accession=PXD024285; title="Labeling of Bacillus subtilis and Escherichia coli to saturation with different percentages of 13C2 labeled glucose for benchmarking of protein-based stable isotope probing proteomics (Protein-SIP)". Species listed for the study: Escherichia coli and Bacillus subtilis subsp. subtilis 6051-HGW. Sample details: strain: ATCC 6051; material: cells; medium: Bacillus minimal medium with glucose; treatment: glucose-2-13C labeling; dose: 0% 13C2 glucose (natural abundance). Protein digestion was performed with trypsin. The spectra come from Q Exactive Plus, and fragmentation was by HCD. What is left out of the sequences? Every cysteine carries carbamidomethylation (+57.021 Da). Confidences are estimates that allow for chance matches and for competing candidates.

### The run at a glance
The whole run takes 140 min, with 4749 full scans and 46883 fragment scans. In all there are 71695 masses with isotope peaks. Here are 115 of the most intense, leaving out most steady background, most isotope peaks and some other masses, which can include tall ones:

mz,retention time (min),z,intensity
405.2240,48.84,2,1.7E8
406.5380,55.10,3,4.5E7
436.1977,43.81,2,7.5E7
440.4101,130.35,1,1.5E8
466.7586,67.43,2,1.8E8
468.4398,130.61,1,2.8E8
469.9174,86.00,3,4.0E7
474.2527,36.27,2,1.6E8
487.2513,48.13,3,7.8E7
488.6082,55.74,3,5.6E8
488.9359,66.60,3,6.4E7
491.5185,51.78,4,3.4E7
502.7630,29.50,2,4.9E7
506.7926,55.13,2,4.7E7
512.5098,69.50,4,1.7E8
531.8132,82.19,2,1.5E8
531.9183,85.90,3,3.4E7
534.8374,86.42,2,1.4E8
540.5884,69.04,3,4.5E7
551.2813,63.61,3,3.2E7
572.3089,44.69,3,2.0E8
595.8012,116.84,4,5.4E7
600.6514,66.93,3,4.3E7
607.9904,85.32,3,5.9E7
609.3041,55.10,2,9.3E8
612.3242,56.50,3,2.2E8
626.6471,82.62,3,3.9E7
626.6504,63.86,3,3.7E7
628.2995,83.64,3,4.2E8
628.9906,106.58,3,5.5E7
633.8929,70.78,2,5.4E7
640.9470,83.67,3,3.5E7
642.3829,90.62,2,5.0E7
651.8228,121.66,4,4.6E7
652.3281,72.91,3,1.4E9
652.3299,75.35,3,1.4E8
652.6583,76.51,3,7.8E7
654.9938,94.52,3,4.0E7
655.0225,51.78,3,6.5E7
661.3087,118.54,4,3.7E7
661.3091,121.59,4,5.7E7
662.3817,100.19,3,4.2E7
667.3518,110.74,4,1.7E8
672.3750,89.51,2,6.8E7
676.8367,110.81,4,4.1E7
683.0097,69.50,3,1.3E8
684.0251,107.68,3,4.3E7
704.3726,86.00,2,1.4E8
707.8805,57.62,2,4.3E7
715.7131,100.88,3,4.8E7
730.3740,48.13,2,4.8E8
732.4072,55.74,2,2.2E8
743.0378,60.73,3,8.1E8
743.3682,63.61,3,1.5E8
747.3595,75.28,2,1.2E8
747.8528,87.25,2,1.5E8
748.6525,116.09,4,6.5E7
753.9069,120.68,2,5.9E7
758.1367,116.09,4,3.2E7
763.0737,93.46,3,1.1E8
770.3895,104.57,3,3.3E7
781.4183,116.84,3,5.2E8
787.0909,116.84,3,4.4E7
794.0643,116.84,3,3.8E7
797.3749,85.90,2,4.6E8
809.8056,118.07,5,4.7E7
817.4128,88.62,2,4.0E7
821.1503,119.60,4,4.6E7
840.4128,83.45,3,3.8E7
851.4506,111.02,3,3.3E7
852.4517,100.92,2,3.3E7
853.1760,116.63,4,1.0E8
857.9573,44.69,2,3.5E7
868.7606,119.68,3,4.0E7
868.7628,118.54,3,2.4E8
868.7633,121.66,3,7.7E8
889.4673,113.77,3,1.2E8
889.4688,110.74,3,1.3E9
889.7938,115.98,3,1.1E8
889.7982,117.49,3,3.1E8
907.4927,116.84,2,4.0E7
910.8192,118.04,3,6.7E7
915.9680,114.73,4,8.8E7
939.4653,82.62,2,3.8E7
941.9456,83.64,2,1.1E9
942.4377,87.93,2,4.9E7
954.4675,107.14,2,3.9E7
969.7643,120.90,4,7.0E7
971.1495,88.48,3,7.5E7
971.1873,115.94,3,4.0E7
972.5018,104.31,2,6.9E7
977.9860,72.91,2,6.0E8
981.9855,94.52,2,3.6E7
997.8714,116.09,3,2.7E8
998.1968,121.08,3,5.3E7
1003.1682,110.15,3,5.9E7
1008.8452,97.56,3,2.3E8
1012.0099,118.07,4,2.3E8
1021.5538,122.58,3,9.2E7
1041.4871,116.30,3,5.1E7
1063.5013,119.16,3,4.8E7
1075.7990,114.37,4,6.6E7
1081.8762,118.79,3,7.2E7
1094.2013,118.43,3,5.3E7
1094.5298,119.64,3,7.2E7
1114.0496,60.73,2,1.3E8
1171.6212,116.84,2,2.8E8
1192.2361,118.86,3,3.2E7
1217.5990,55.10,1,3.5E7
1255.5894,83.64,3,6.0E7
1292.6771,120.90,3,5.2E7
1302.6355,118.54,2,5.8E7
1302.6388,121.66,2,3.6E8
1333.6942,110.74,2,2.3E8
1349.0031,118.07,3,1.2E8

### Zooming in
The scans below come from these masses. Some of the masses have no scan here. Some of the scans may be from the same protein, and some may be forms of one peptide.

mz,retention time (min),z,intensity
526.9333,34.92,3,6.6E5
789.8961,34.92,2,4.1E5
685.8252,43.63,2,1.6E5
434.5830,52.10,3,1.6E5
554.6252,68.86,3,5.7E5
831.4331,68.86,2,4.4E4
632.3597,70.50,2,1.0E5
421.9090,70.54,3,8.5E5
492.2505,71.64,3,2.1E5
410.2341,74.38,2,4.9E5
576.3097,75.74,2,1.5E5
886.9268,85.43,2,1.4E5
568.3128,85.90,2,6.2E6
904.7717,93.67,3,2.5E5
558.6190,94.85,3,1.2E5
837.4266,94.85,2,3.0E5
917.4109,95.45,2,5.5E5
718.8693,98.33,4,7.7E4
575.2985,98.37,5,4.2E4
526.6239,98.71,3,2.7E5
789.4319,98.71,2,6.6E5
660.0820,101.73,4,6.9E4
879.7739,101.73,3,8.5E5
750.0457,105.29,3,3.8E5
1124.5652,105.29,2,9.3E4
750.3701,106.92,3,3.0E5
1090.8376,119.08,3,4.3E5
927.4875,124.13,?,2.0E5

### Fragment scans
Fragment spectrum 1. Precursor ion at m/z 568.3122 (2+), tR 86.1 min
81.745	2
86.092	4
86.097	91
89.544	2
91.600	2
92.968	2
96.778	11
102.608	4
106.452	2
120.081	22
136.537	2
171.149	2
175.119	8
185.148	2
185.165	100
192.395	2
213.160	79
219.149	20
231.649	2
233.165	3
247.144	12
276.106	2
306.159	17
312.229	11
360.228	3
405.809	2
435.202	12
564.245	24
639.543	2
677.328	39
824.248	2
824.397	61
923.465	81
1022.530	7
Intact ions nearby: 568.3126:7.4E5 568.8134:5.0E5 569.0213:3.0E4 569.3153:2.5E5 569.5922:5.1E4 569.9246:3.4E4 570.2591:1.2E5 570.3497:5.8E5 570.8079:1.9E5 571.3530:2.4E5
Top hit: IVVFIEEMR
Match probability: 99%
Assignments:
81.745	2	none
86.092	4	none
86.097	91	immonium L/I
89.544	2	none
91.600	2	none
92.968	2	none
96.778	11	none
102.608	4	none
106.452	2	none
120.081	22	immonium F
136.537	2	none
171.149	2	none
175.119	8	y1+
185.148	2	none
185.165	100	a2+
192.395	2	none
213.160	79	b2+
219.149	20	int. VF-CO
231.649	2	none
233.165	3	none
247.144	12	int. VF
276.106	2	none
306.159	17	y2+
312.229	11	b3+
360.228	3	int. VFI
405.809	2	none
435.202	12	y3+
564.245	24	y4+
639.543	2	none
677.328	39	y5+
824.248	2	none
824.397	61	y6+
923.465	81	y7+
1022.530	7	y8+

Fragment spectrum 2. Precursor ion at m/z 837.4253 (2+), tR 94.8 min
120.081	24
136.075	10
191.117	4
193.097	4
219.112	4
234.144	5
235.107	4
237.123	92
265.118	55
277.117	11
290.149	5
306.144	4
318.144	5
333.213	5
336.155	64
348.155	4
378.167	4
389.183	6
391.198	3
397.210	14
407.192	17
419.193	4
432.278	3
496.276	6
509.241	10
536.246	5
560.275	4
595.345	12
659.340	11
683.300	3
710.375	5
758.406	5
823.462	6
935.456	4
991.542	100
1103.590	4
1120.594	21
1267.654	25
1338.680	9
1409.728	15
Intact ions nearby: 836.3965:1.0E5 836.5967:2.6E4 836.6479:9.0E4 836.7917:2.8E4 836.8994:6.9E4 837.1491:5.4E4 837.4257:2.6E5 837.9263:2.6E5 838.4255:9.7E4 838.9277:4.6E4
Top hit: TYAAFEPALDYVVSK
Match probability: 99%
Assignments:
120.081	24	immonium F
136.075	10	immonium Y
191.117	4	int. AF-CO
193.097	4	none
219.112	4	int. AF
234.144	5	y2+
235.107	4	int. YA
237.123	92	a2+
265.118	55	b2+
277.117	11	int. FE
290.149	5	int. AAF
306.144	4	int. YAA
318.144	5	b3-H2O+
333.213	5	y3+
336.155	64	b3+
348.155	4	int. AFE
378.167	4	int. DYV
389.183	6	b4-H2O+
391.198	3	none
397.210	14	int. PALD
407.192	17	b4+
419.193	4	int. AAFE
432.278	3	y4+
496.276	6	y9++
509.241	10	none
536.246	5	b5-H2O+
560.275	4	none
595.345	12	y5+
659.340	11	int. PALDYV
683.300	3	b6+
710.375	5	y6+
758.406	5	none
823.462	6	y7+
935.456	4	none
991.542	100	y9+
1103.590	4	none
1120.594	21	y10+
1267.654	25	y11+
1338.680	9	y12+
1409.728	15	y13+

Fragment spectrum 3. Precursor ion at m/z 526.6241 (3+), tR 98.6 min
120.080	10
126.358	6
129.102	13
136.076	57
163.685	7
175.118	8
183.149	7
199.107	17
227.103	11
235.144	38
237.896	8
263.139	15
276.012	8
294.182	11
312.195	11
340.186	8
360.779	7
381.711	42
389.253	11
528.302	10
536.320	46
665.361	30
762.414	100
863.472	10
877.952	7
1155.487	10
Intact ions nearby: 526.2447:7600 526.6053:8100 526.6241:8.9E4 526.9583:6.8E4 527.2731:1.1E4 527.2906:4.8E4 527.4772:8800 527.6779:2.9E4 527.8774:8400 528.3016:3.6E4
Top hit: VYIEPLTPEFLTR
Match probability: 99%
Assignments:
120.080	10	immonium F
126.358	6	none
129.102	13	none
136.076	57	immonium Y
163.685	7	none
175.118	8	y1+
183.149	7	none
199.107	17	int. TP
227.103	11	int. EP
235.144	38	a2+
237.896	8	none
263.139	15	b2+
276.012	8	none
294.182	11	int. PLT-H2O
312.195	11	int. PLT
340.186	8	int. IEP
360.779	7	none
381.711	42	y6++
389.253	11	y3+
528.302	10	y9-H2O++
536.320	46	y4+
665.361	30	y5+
762.414	100	y6+
863.472	10	y7+
877.952	7	none
1155.487	10	none

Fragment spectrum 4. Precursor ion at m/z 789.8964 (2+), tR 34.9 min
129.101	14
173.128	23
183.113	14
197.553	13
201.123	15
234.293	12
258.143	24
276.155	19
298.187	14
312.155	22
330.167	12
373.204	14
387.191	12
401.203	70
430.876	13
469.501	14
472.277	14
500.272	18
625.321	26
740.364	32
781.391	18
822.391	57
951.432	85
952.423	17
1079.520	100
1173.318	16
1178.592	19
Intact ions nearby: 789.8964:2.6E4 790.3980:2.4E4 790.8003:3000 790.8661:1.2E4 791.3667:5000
Top hit: VTEAVKETTGASEEK
Match probability: 99%
Assignments:
129.101	14	y1-H2O+
173.128	23	a2+
183.113	14	b2-H2O+
197.553	13	none
201.123	15	b2+
234.293	12	none
258.143	24	y2-H2O+
276.155	19	y2+
298.187	14	none
312.155	22	b3-H2O+
330.167	12	b3+
373.204	14	none
387.191	12	y3-H2O+
401.203	70	b4+
430.876	13	none
469.501	14	none
472.277	14	a5+
500.272	18	b5+
625.321	26	y12++
740.364	32	y14++
781.391	18	p-NH3++
822.391	57	y8+
951.432	85	y9+
952.423	17	none
1079.520	100	y10+
1173.318	16	none
1178.592	19	y11+

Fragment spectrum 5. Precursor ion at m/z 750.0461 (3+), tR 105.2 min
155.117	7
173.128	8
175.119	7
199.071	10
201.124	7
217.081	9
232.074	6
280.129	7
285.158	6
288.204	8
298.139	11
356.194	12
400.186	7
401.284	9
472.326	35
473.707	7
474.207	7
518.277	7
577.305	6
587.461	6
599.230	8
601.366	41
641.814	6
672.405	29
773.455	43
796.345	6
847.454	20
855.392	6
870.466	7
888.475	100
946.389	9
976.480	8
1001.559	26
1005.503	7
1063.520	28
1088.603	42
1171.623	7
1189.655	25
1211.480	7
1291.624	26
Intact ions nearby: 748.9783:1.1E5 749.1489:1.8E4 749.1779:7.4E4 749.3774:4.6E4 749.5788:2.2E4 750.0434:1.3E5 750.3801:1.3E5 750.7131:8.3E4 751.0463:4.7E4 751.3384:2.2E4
Top hit: ESVENGVACLTSLDTAEAILR
Match probability: 99%
Assignments:
155.117	7	none
173.128	8	int. SL-CO
175.119	7	y1+
199.071	10	b2-H2O+
201.124	7	int. SL
217.081	9	b2+
232.074	6	int. AC
280.129	7	none
285.158	6	none
288.204	8	y2+
298.139	11	b3-H2O+
356.194	12	none
400.186	7	int. VENG
401.284	9	y3+
472.326	35	y4+
473.707	7	none
474.207	7	none
518.277	7	none
577.305	6	none
587.461	6	none
599.230	8	b6-NH3+
601.366	41	y5+
641.814	6	none
672.405	29	y6+
773.455	43	y7+
796.345	6	none
847.454	20	none
855.392	6	none
870.466	7	y8-H2O+
888.475	100	y8+
946.389	9	b9+
976.480	8	none
1001.559	26	y9+
1005.503	7	none
1063.520	28	none
1088.603	42	y10+
1171.623	7	y11-H2O+
1189.655	25	y11+
1211.480	7	none
1291.624	26	none

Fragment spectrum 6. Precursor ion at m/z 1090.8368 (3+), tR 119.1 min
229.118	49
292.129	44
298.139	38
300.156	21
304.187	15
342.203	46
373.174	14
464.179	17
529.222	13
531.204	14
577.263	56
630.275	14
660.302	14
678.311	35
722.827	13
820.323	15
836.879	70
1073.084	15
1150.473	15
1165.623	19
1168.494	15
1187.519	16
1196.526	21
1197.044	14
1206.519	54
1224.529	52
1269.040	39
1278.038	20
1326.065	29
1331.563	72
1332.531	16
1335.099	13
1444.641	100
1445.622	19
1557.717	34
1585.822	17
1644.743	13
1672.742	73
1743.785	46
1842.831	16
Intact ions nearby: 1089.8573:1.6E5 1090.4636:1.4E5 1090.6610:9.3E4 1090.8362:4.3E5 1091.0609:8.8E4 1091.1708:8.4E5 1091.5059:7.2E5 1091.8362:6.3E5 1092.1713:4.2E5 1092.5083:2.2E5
Top hit: GDYQLTCWTVPAEMSDLHADTYIIDAVSV
Match probability: 90%
Assignments:
229.118	49	none
292.129	44	none
298.139	38	int. PAE
300.156	21	int. IDA
304.187	15	y3+
342.203	46	int. IID
373.174	14	int. DAVS
464.179	17	b4+
529.222	13	none
531.204	14	none
577.263	56	b5+
630.275	14	none
660.302	14	b6-H2O+
678.311	35	b6+
722.827	13	none
820.323	15	b7-H2O+
836.879	70	none
1073.084	15	none
1150.473	15	none
1165.623	19	none
1168.494	15	none
1187.519	16	b21-H2O++
1196.526	21	b21++
1197.044	14	none
1206.519	54	b10-H2O+
1224.529	52	b10+
1269.040	39	b22-H2O++
1278.038	20	b22++
1326.065	29	b23-NH3++
1331.563	72	none
1332.531	16	none
1335.099	13	none
1444.641	100	none
1445.622	19	none
1557.717	34	none
1585.822	17	none
1644.743	13	none
1672.742	73	none
1743.785	46	none
1842.831	16	none

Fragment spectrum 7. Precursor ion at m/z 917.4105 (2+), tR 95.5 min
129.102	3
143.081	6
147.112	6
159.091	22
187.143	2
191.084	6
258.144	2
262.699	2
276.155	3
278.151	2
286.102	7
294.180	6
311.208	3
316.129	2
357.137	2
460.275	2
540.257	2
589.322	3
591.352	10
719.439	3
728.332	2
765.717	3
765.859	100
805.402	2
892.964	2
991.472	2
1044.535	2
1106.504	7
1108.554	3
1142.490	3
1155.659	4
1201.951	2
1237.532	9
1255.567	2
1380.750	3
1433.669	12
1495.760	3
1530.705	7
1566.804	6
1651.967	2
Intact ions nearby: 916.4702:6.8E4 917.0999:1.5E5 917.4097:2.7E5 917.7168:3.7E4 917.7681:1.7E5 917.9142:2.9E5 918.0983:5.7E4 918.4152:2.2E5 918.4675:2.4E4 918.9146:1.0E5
Top hit: DSTPPVMDWTDEAIEK
Match probability: 99%
Assignments:
129.102	3	y1-H2O+
143.081	6	none
147.112	6	y1+
159.091	22	immonium W
187.143	2	none
191.084	6	none
258.144	2	y2-H2O+
262.699	2	none
276.155	3	y2+
278.151	2	none
286.102	7	b3-H2O+
294.180	6	int. PPV
311.208	3	none
316.129	2	none
357.137	2	none
460.275	2	y4+
540.257	2	none
589.322	3	y5+
591.352	10	none
719.439	3	none
728.332	2	b7+
765.717	3	none
765.859	100	y13++
805.402	2	y7+
892.964	2	none
991.472	2	y8+
1044.535	2	none
1106.504	7	y9+
1108.554	3	none
1142.490	3	none
1155.659	4	none
1201.951	2	none
1237.532	9	y10+
1255.567	2	none
1380.750	3	none
1433.669	12	y12+
1495.760	3	none
1530.705	7	y13+
1566.804	6	none
1651.967	2	none

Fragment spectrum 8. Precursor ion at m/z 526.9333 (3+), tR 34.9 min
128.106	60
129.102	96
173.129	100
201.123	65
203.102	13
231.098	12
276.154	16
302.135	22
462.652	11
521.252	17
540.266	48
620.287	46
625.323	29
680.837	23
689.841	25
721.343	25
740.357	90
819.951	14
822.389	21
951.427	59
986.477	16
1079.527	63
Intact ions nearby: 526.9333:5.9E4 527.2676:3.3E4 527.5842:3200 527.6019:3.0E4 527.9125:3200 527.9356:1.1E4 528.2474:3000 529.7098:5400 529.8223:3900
Same neutral mass as scan 4, at another charge and at about the same time. Recurring here: scan 4's b2+, y2+, y8+, y9+, y10+, y12++ and y14++.
Top hit: VTEAVKETTGASEEK
Match probability: 99%
Assignments:
128.106	60	none
129.102	96	y1-H2O+
173.129	100	a2+
201.123	65	b2+
203.102	13	y3++
231.098	12	int. TE
276.154	16	y2+
302.135	22	y6-NH3++
462.652	11	none
521.252	17	p-NH3+++
540.266	48	y10++
620.287	46	y6+
625.323	29	y12++
680.837	23	y13-H2O++
689.841	25	y13++
721.343	25	y7+
740.357	90	y14++
819.951	14	none
822.389	21	y8+
951.427	59	y9+
986.477	16	none
1079.527	63	y10+

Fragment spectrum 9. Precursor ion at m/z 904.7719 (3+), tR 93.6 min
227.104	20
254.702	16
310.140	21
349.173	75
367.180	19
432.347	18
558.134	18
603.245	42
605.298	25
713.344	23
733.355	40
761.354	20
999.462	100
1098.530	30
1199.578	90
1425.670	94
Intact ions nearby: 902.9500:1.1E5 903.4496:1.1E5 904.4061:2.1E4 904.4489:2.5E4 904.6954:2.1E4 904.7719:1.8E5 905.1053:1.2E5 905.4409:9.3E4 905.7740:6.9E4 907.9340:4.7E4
Top hit: QAGYEAIIVNNNPETVSTDFSISDK
Match probability: 90%
Assignments:
227.104	20	int. PE
254.702	16	none
310.140	21	none
349.173	75	y3+
367.180	19	none
432.347	18	none
558.134	18	none
603.245	42	b6-NH3+
605.298	25	none
713.344	23	y13++
733.355	40	b7+
761.354	20	y14-H2O++
999.462	100	y9+
1098.530	30	y10+
1199.578	90	y11+
1425.670	94	y13+

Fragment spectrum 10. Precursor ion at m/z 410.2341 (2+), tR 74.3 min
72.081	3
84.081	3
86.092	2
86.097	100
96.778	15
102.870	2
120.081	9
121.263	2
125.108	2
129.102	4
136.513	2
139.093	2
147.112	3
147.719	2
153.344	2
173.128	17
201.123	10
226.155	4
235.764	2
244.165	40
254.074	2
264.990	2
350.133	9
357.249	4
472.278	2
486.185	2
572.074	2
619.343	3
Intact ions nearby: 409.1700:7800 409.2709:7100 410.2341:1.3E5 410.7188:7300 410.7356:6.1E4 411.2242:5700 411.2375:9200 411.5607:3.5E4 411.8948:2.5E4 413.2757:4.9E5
Top hit: LSFDLPK
Match probability: 99%
Assignments:
72.081	3	none
84.081	3	immonium K-NH3
86.092	2	none
86.097	100	immonium L/I
96.778	15	none
102.870	2	none
120.081	9	immonium F
121.263	2	none
125.108	2	none
129.102	4	y1-H2O+
136.513	2	none
139.093	2	none
147.112	3	y1+
147.719	2	none
153.344	2	none
173.128	17	a2+
201.123	10	b2+
226.155	4	y2-H2O+
235.764	2	none
244.165	40	y2+
254.074	2	none
264.990	2	none
350.133	9	int. SFD
357.249	4	y3+
472.278	2	y4+
486.185	2	none
572.074	2	none
619.343	3	y5+

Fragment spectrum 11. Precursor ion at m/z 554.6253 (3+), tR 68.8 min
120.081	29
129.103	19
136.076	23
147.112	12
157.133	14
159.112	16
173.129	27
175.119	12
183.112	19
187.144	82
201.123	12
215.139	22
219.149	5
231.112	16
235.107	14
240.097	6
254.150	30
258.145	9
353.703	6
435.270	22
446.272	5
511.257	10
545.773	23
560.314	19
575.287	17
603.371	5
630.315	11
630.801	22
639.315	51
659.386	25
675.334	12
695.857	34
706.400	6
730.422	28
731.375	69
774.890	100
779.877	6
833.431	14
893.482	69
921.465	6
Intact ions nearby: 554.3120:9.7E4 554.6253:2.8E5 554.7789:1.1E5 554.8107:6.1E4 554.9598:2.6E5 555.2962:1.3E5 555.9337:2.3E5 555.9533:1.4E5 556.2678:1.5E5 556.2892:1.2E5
Top hit: LSAIQQAEDRDLFR
Match probability: 99%
Assignments:
120.081	29	immonium F
129.103	19	none
136.076	23	none
147.112	12	none
157.133	14	none
159.112	16	none
173.129	27	a2+
175.119	12	y1+
183.112	19	b2-H2O+
187.144	82	none
201.123	12	b2+
215.139	22	none
219.149	5	none
231.112	16	none
235.107	14	none
240.097	6	none
254.150	30	b3-H2O+
258.145	9	none
353.703	6	y5++
435.270	22	y3+
446.272	5	none
511.257	10	y8++
545.773	23	none
560.314	19	none
575.287	17	y9++
603.371	5	none
630.315	11	y10-H2O++
630.801	22	y10-NH3++
639.315	51	y10++
659.386	25	none
675.334	12	none
695.857	34	y11++
706.400	6	y5+
730.422	28	none
731.375	69	y12++
774.890	100	y13++
779.877	6	none
833.431	14	none
893.482	69	none
921.465	6	none

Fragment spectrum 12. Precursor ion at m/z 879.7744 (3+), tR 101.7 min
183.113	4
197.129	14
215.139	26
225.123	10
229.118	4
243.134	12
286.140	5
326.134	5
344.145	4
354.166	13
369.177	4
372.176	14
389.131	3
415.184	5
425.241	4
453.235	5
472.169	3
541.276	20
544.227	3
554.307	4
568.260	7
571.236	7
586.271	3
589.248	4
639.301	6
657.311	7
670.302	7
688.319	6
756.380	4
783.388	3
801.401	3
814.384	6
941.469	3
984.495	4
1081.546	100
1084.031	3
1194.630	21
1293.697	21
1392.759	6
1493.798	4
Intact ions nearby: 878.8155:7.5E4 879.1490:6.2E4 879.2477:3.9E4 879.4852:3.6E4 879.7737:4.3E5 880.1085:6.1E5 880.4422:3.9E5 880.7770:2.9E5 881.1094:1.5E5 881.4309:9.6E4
Top hit: EIEVDAVSDGETVVIPGIMEHIER
Match probability: 99%
Assignments:
183.113	4	none
197.129	14	none
215.139	26	a2+
225.123	10	b2-H2O+
229.118	4	int. EV
243.134	12	b2+
286.140	5	int. VDA
326.134	5	int. EVD-H2O
344.145	4	int. EVD
354.166	13	b3-H2O+
369.177	4	none
372.176	14	b3+
389.131	3	int. SDGE
415.184	5	int. EVDA
425.241	4	none
453.235	5	b4-H2O+
472.169	3	none
541.276	20	y9++
544.227	3	none
554.307	4	y4+
568.260	7	b5-H2O+
571.236	7	none
586.271	3	b5+
589.248	4	none
639.301	6	b6-H2O+
657.311	7	b6+
670.302	7	none
688.319	6	none
756.380	4	b7+
783.388	3	none
801.401	3	none
814.384	6	y6+
941.469	3	y17++
984.495	4	y8+
1081.546	100	y9+
1084.031	3	y20++
1194.630	21	y10+
1293.697	21	y11+
1392.759	6	y12+
1493.798	4	y13+

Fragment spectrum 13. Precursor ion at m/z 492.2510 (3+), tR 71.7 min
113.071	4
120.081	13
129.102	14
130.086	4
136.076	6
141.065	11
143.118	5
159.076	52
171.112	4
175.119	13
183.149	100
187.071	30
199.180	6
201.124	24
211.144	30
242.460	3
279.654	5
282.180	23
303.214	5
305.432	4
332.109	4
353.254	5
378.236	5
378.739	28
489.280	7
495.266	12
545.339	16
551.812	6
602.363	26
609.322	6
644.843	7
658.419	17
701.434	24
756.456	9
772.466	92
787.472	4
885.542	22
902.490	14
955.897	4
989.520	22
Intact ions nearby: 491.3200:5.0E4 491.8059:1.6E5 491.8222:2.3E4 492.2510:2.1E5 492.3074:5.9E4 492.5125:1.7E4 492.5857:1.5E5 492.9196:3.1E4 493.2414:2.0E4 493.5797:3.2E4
Top hit: DAADISDELLEKR
Match probability: 99%
Assignments:
113.071	4	none
120.081	13	none
129.102	14	none
130.086	4	none
136.076	6	none
141.065	11	none
143.118	5	none
159.076	52	a2+
171.112	4	none
175.119	13	y1+
183.149	100	none
187.071	30	b2+
199.180	6	none
201.124	24	none
211.144	30	none
242.460	3	none
279.654	5	none
282.180	23	none
303.214	5	y2+
305.432	4	none
332.109	4	int. SDE
353.254	5	none
378.236	5	none
378.739	28	none
489.280	7	none
495.266	12	y8++
545.339	16	y4+
551.812	6	y9++
602.363	26	none
609.322	6	y10++
644.843	7	y11++
658.419	17	y5+
701.434	24	none
756.456	9	none
772.466	92	none
787.472	4	y6+
885.542	22	none
902.490	14	y7+
955.897	4	none
989.520	22	y8+

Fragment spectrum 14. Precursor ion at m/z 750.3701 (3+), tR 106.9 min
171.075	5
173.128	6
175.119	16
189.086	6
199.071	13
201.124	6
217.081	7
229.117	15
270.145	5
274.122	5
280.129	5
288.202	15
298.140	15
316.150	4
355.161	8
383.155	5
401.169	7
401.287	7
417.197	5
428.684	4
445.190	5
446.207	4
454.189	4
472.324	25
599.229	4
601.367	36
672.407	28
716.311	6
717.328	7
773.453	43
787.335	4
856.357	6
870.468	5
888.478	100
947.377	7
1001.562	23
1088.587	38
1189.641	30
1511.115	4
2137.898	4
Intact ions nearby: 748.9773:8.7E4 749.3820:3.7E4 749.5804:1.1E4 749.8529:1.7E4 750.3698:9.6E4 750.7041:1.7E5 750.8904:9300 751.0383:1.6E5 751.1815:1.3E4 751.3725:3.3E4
Compared with scan 5, the neutral mass is about 0.97 Da heavier. The peaks in common include that scan's y4+, y5+, y6+, y7+, y8+, y9+, y10+ and y11+. Moved by the same mass: scan 5's b9+ to 947.377.
Top hit: ESVEN(deam)GVACLTSLDTAEAILR
Match probability: 95%
Assignments:
171.075	5	none
173.128	6	int. SL-CO
175.119	16	y1+
189.086	6	a2+
199.071	13	b2-H2O+
201.124	6	int. SL
217.081	7	b2+
229.117	15	int. VE
270.145	5	none
274.122	5	int. CL
280.129	5	none
288.202	15	y2+
298.140	15	b3-H2O+
316.150	4	b3+
355.161	8	none
383.155	5	none
401.169	7	int. VEN(deam)G
401.287	7	y3+
417.197	5	a4+
428.684	4	none
445.190	5	b4+
446.207	4	int. ACLT
454.189	4	none
472.324	25	y4+
599.229	4	b6-H2O+
601.367	36	y5+
672.407	28	y6+
716.311	6	b7+
717.328	7	none
773.453	43	y7+
787.335	4	b8+
856.357	6	none
870.468	5	y8-H2O+
888.478	100	y8+
947.377	7	b9+
1001.562	23	y9+
1088.587	38	y10+
1189.641	30	y11+
1511.115	4	none
2137.898	4	none

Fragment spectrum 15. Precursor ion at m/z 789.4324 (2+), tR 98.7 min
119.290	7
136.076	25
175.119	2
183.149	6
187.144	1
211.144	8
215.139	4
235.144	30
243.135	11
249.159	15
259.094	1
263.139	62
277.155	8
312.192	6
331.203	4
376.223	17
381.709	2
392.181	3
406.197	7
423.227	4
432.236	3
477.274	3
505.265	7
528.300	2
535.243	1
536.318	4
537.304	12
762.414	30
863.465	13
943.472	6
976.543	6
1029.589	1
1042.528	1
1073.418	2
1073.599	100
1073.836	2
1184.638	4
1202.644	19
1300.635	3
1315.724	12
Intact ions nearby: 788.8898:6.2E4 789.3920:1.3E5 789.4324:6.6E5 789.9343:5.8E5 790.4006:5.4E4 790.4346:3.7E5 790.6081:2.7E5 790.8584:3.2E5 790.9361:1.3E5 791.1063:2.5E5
Same neutral mass as scan 3, at another charge and at about the same time. Recurring here: that scan's b2+, y1+, y4+, y6+, y6++ and y7+.
Top hit: VYIEPLTPEFLTR
Match probability: 99%
Assignments:
119.290	7	none
136.076	25	immonium Y
175.119	2	y1+
183.149	6	int. PL-CO
187.144	1	int. LT-CO
211.144	8	int. PL
215.139	4	int. LT
235.144	30	a2+
243.135	11	int. IE
249.159	15	int. YI-CO
259.094	1	none
263.139	62	b2+
277.155	8	int. YI
312.192	6	int. PLT
331.203	4	none
376.223	17	b3+
381.709	2	y6++
392.181	3	none
406.197	7	int. YIE
423.227	4	y7-H2O++
432.236	3	y7++
477.274	3	a4+
505.265	7	b4+
528.300	2	y9-H2O++
535.243	1	none
536.318	4	y4+
537.304	12	y9++
762.414	30	y6+
863.465	13	y7+
943.472	6	none
976.543	6	y8+
1029.589	1	none
1042.528	1	none
1073.418	2	none
1073.599	100	y9+
1073.836	2	none
1184.638	4	y10-H2O+
1202.644	19	y10+
1300.635	3	none
1315.724	12	y11+

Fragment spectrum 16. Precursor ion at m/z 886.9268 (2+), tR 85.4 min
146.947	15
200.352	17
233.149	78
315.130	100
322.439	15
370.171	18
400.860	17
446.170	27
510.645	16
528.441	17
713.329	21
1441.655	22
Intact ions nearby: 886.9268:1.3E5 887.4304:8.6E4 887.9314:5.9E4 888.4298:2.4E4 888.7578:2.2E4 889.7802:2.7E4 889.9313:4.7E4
Top hit: ADQMPAVNTNQEAAVTI
Match probability: 90%
Assignments:
146.947	15	none
200.352	17	none
233.149	78	y2+
315.130	100	b3+
322.439	15	none
370.171	18	none
400.860	17	none
446.170	27	b4+
510.645	16	none
528.441	17	none
713.329	21	b7+
1441.655	22	none

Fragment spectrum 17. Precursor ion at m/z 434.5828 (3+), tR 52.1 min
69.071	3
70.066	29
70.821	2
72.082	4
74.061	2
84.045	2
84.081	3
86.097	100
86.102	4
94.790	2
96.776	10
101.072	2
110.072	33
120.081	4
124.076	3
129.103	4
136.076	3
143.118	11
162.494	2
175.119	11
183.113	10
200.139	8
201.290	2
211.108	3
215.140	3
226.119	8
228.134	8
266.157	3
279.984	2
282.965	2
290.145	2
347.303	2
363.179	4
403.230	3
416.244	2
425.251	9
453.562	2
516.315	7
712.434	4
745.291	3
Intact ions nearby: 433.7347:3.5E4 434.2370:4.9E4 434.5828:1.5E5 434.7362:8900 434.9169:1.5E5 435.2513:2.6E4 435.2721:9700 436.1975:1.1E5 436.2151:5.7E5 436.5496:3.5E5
Top hit: INPQHPVLIDR
Match probability: 99%
Assignments:
69.071	3	none
70.066	29	immonium P
70.821	2	none
72.082	4	immonium V
74.061	2	none
84.045	2	immonium Q-NH3
84.081	3	none
86.097	100	immonium L/I
86.102	4	none
94.790	2	none
96.776	10	none
101.072	2	immonium Q
110.072	33	immonium H
120.081	4	none
124.076	3	none
129.103	4	none
136.076	3	none
143.118	11	none
162.494	2	none
175.119	11	y1+
183.113	10	none
200.139	8	a2+
201.290	2	none
211.108	3	b2-NH3+
215.140	3	none
226.119	8	int. PQ
228.134	8	b2+
266.157	3	none
279.984	2	none
282.965	2	none
290.145	2	y2+
347.303	2	none
363.179	4	int. PQH
403.230	3	y3+
416.244	2	y7-H2O++
425.251	9	y7++
453.562	2	none
516.315	7	y4+
712.434	4	y6+
745.291	3	none

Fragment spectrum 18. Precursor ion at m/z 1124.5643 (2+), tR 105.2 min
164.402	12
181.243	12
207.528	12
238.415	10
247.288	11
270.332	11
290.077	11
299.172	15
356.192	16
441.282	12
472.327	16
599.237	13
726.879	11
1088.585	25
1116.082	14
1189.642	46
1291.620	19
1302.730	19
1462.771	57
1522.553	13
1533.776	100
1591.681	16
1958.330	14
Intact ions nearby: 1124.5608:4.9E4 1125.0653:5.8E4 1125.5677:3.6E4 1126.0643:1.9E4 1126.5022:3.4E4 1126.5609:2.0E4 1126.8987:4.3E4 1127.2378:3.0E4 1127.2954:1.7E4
The same neutral mass as scan 5, in a different charge state and at about the same time. Recurring here: that scan's y4+, y10+ and y11+.
Top hit: ESVENGVACLTSLDTAEAILR
Match probability: 90%
Assignments:
164.402	12	none
181.243	12	none
207.528	12	none
238.415	10	none
247.288	11	none
270.332	11	none
290.077	11	none
299.172	15	none
356.192	16	none
441.282	12	none
472.327	16	y4+
599.237	13	b6-NH3+
726.879	11	none
1088.585	25	y10+
1116.082	14	none
1189.642	46	y11+
1291.620	19	none
1302.730	19	y12+
1462.771	57	y13+
1522.553	13	none
1533.776	100	y14+
1591.681	16	none
1958.330	14	none

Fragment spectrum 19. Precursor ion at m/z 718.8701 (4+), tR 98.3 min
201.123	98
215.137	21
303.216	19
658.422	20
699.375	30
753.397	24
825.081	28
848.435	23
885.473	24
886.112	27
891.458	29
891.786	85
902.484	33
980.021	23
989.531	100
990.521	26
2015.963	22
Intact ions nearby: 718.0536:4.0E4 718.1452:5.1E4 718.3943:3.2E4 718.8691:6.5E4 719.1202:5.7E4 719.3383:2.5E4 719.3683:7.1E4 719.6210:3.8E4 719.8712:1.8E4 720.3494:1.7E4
Compared with scan 13, this peptide measures about 1397.72 Da heavier. Shared peaks include that scan's y2+, y5+, y7+ and y8+.
Top hit: SLEADVYHLELKDAADISDELLEKR
Match probability: 90%
Assignments:
201.123	98	b2+
215.137	21	none
303.216	19	y2+
658.422	20	y5+
699.375	30	none
753.397	24	y19+++
825.081	28	none
848.435	23	y22+++
885.473	24	y7-NH3+
886.112	27	none
891.458	29	y23+++
891.786	85	y23+++ M+1
902.484	33	y7+
980.021	23	none
989.531	100	y8+
990.521	26	none
2015.963	22	none

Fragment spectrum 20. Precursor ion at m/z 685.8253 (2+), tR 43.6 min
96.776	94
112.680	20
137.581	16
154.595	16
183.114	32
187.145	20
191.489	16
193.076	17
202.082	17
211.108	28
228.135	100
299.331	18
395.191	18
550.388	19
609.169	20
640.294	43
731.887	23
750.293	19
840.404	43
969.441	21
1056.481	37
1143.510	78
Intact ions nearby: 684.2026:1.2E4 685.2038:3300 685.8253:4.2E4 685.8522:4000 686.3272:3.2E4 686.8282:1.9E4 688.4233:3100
Top hit: LNSSETVNSYEK
Match probability: 90%
Assignments:
96.776	94	none
112.680	20	none
137.581	16	none
154.595	16	none
183.114	32	none
187.145	20	none
191.489	16	none
193.076	17	none
202.082	17	int. NS
211.108	28	b2-NH3+
228.135	100	b2+
299.331	18	none
395.191	18	none
550.388	19	none
609.169	20	none
640.294	43	y5+
731.887	23	none
750.293	19	none
840.404	43	y7+
969.441	21	y8+
1056.481	37	y9+
1143.510	78	y10+

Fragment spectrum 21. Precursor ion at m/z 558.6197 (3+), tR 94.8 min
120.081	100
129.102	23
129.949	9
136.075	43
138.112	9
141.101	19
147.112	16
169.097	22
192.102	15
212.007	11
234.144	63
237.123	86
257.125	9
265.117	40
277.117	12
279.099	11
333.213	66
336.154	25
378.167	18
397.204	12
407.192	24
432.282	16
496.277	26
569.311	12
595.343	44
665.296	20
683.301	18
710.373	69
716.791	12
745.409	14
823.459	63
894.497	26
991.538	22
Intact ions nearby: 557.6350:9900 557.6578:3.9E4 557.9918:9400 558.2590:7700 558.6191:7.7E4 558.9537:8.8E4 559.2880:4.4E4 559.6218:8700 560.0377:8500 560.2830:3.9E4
Same neutral mass as scan 2, in a different charge state and at about the same time. Recurring here: that scan's y2+, y3+, y4+, y5+, y6+, y7+, y9+ and y9++.
Top hit: TYAAFEPALDYVVSK
Match probability: 99%
Assignments:
120.081	100	immonium F
129.102	23	y1-H2O+
129.949	9	none
136.075	43	immonium Y
138.112	9	none
141.101	19	int. PA-CO
147.112	16	y1+
169.097	22	int. PA
192.102	15	none
212.007	11	none
234.144	63	y2+
237.123	86	a2+
257.125	9	none
265.117	40	b2+
277.117	12	int. FE
279.099	11	int. DY
333.213	66	y3+
336.154	25	b3+
378.167	18	int. DYV
397.204	12	int. PALD
407.192	24	b4+
432.282	16	y4+
496.277	26	y9++
569.311	12	none
595.343	44	y5+
665.296	20	b6-H2O+
683.301	18	b6+
710.373	69	y6+
716.791	12	none
745.409	14	none
823.459	63	y7+
894.497	26	y8+
991.538	22	y9+

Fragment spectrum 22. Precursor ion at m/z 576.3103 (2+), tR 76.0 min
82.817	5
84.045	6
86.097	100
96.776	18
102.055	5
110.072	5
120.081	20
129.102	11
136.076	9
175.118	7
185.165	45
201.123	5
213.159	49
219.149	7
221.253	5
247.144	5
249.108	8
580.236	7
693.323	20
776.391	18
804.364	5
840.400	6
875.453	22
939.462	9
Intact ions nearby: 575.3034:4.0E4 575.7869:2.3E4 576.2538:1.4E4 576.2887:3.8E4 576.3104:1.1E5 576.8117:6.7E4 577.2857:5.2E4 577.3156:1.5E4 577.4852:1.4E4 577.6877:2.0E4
Against scan 1, this peptide measures about 16.00 Da heavier. The peaks in common include scan 1's b2+ and y1+. Shifted by that mass: that scan's y4+ to 580.236, y5+ to 693.323, y6+ to 840.400, y7+ to 939.462.
Top hit: IVVFIEEM(ox)R
Match probability: 99%
Assignments:
82.817	5	none
84.045	6	immonium E-H2O
86.097	100	immonium L/I
96.776	18	none
102.055	5	immonium E
110.072	5	none
120.081	20	immonium F
129.102	11	none
136.076	9	none
175.118	7	y1+
185.165	45	a2+
201.123	5	none
213.159	49	b2+
219.149	7	int. VF-CO
221.253	5	none
247.144	5	int. VF
249.108	8	none
580.236	7	y4+
693.323	20	y5+
776.391	18	y6-CH4SO+
804.364	5	none
840.400	6	y6+
875.453	22	none
939.462	9	y7+

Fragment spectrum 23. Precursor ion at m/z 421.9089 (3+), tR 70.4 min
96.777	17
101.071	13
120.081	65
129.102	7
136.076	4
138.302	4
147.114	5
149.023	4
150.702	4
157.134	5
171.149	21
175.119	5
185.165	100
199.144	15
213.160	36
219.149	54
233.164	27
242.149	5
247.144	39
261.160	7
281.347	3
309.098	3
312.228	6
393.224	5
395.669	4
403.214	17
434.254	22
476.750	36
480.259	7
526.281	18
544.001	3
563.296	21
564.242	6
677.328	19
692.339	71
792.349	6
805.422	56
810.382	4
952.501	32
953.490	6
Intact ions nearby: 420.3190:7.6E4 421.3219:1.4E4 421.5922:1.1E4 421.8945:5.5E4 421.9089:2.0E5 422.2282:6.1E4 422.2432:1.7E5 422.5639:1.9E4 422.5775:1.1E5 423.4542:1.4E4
Against scan 1, the neutral mass is about 128.10 Da heavier. Shared peaks include that scan's b2+ and b3+. Shifted by that mass: scan 1's y2+ to 434.254 (y3+ here), y3+ to 563.296 (y4+ here), y4+ to 692.339 (y5+ here), y5+ to 805.422 (y6+ here).
Top hit: IVVFIEEMRK
Match probability: 99%
Assignments:
96.777	17	none
101.071	13	none
120.081	65	immonium F
129.102	7	y1-H2O+
136.076	4	none
138.302	4	none
147.114	5	y1+
149.023	4	none
150.702	4	none
157.134	5	none
171.149	21	int. VV-CO
175.119	5	none
185.165	100	a2+
199.144	15	int. VV
213.160	36	b2+
219.149	54	int. VF-CO
233.164	27	int. FI-CO
242.149	5	none
247.144	39	int. VF
261.160	7	int. FI
281.347	3	none
309.098	3	none
312.228	6	b3+
393.224	5	none
395.669	4	none
403.214	17	y6++
434.254	22	y3+
476.750	36	y7++
480.259	7	none
526.281	18	y8++
544.001	3	none
563.296	21	y4+
564.242	6	none
677.328	19	none
692.339	71	y5+
792.349	6	none
805.422	56	y6+
810.382	4	none
952.501	32	none
953.490	6	none

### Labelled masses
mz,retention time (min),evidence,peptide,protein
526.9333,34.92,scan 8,VTEAVKETTGASEEK,ywhB
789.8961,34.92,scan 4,VTEAVKETTGASEEK,ywhB
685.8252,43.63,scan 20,LNSSETVNSYEK,nin
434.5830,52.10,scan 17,INPQHPVLIDR,pyrAB
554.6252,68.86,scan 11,LSAIQQAEDRDLFR,pyrAB
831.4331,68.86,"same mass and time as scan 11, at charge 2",LSAIQQAEDRDLFR,pyrAB
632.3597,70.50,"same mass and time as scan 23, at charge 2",IVVFIEEMRK,ywhB
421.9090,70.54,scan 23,IVVFIEEMRK,ywhB
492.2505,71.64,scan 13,DAADISDELLEKR,pyrAB
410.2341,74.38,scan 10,LSFDLPK,nin
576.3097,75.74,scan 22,IVVFIEEM(ox)R,ywhB
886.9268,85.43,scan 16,ADQMPAVNTNQEAAVTI,pyrAB
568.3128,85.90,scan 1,IVVFIEEMR,ywhB
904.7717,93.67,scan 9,QAGYEAIIVNNNPETVSTDFSISDK,pyrAB
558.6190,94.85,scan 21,TYAAFEPALDYVVSK,pyrAB
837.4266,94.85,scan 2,TYAAFEPALDYVVSK,pyrAB
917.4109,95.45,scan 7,DSTPPVMDWTDEAIEK,nin
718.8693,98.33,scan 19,SLEADVYHLELKDAADISDELLEKR,pyrAB
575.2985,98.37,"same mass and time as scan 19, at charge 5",SLEADVYHLELKDAADISDELLEKR,pyrAB
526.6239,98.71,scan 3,VYIEPLTPEFLTR,pyrAB
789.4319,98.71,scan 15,VYIEPLTPEFLTR,pyrAB
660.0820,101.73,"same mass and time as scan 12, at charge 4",EIEVDAVSDGETVVIPGIMEHIER,pyrAB
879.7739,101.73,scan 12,EIEVDAVSDGETVVIPGIMEHIER,pyrAB
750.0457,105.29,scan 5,ESVENGVACLTSLDTAEAILR,pyrAB
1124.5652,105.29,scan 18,ESVENGVACLTSLDTAEAILR,pyrAB
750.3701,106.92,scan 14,ESVEN(deam)GVACLTSLDTAEAILR,pyrAB
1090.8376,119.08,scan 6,GDYQLTCWTVPAEMSDLHADTYIIDAVSV,nin
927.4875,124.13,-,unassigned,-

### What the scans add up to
- Scans 1, 4, 8, 22 and 23: 3 peptides of 2-hydroxymuconate tautomerase (ywhB, P70994). These scans cover residues 24-48 of its 62 residues.
- Scans 2, 3, 5, 9, 11, 12, 13, 14, 15, 16, 17, 18, 19 and 21: 10 peptides of Carbamoyl phosphate synthase pyrimidine-specific large chain (pyrAB, P25994). These scans cover residues 64-76, 120-133, 342-356, 399-423, 583-607, 736-746, 752-775, 1026-1046 and 1055-1071 of its 1071 residues.
- Scans 6, 7, 10 and 20: 4 peptides of DNA-entry nuclease inhibitor (nin, P12669). These scans cover residues 23-38, 63-74 and 97-132 of its 132 residues.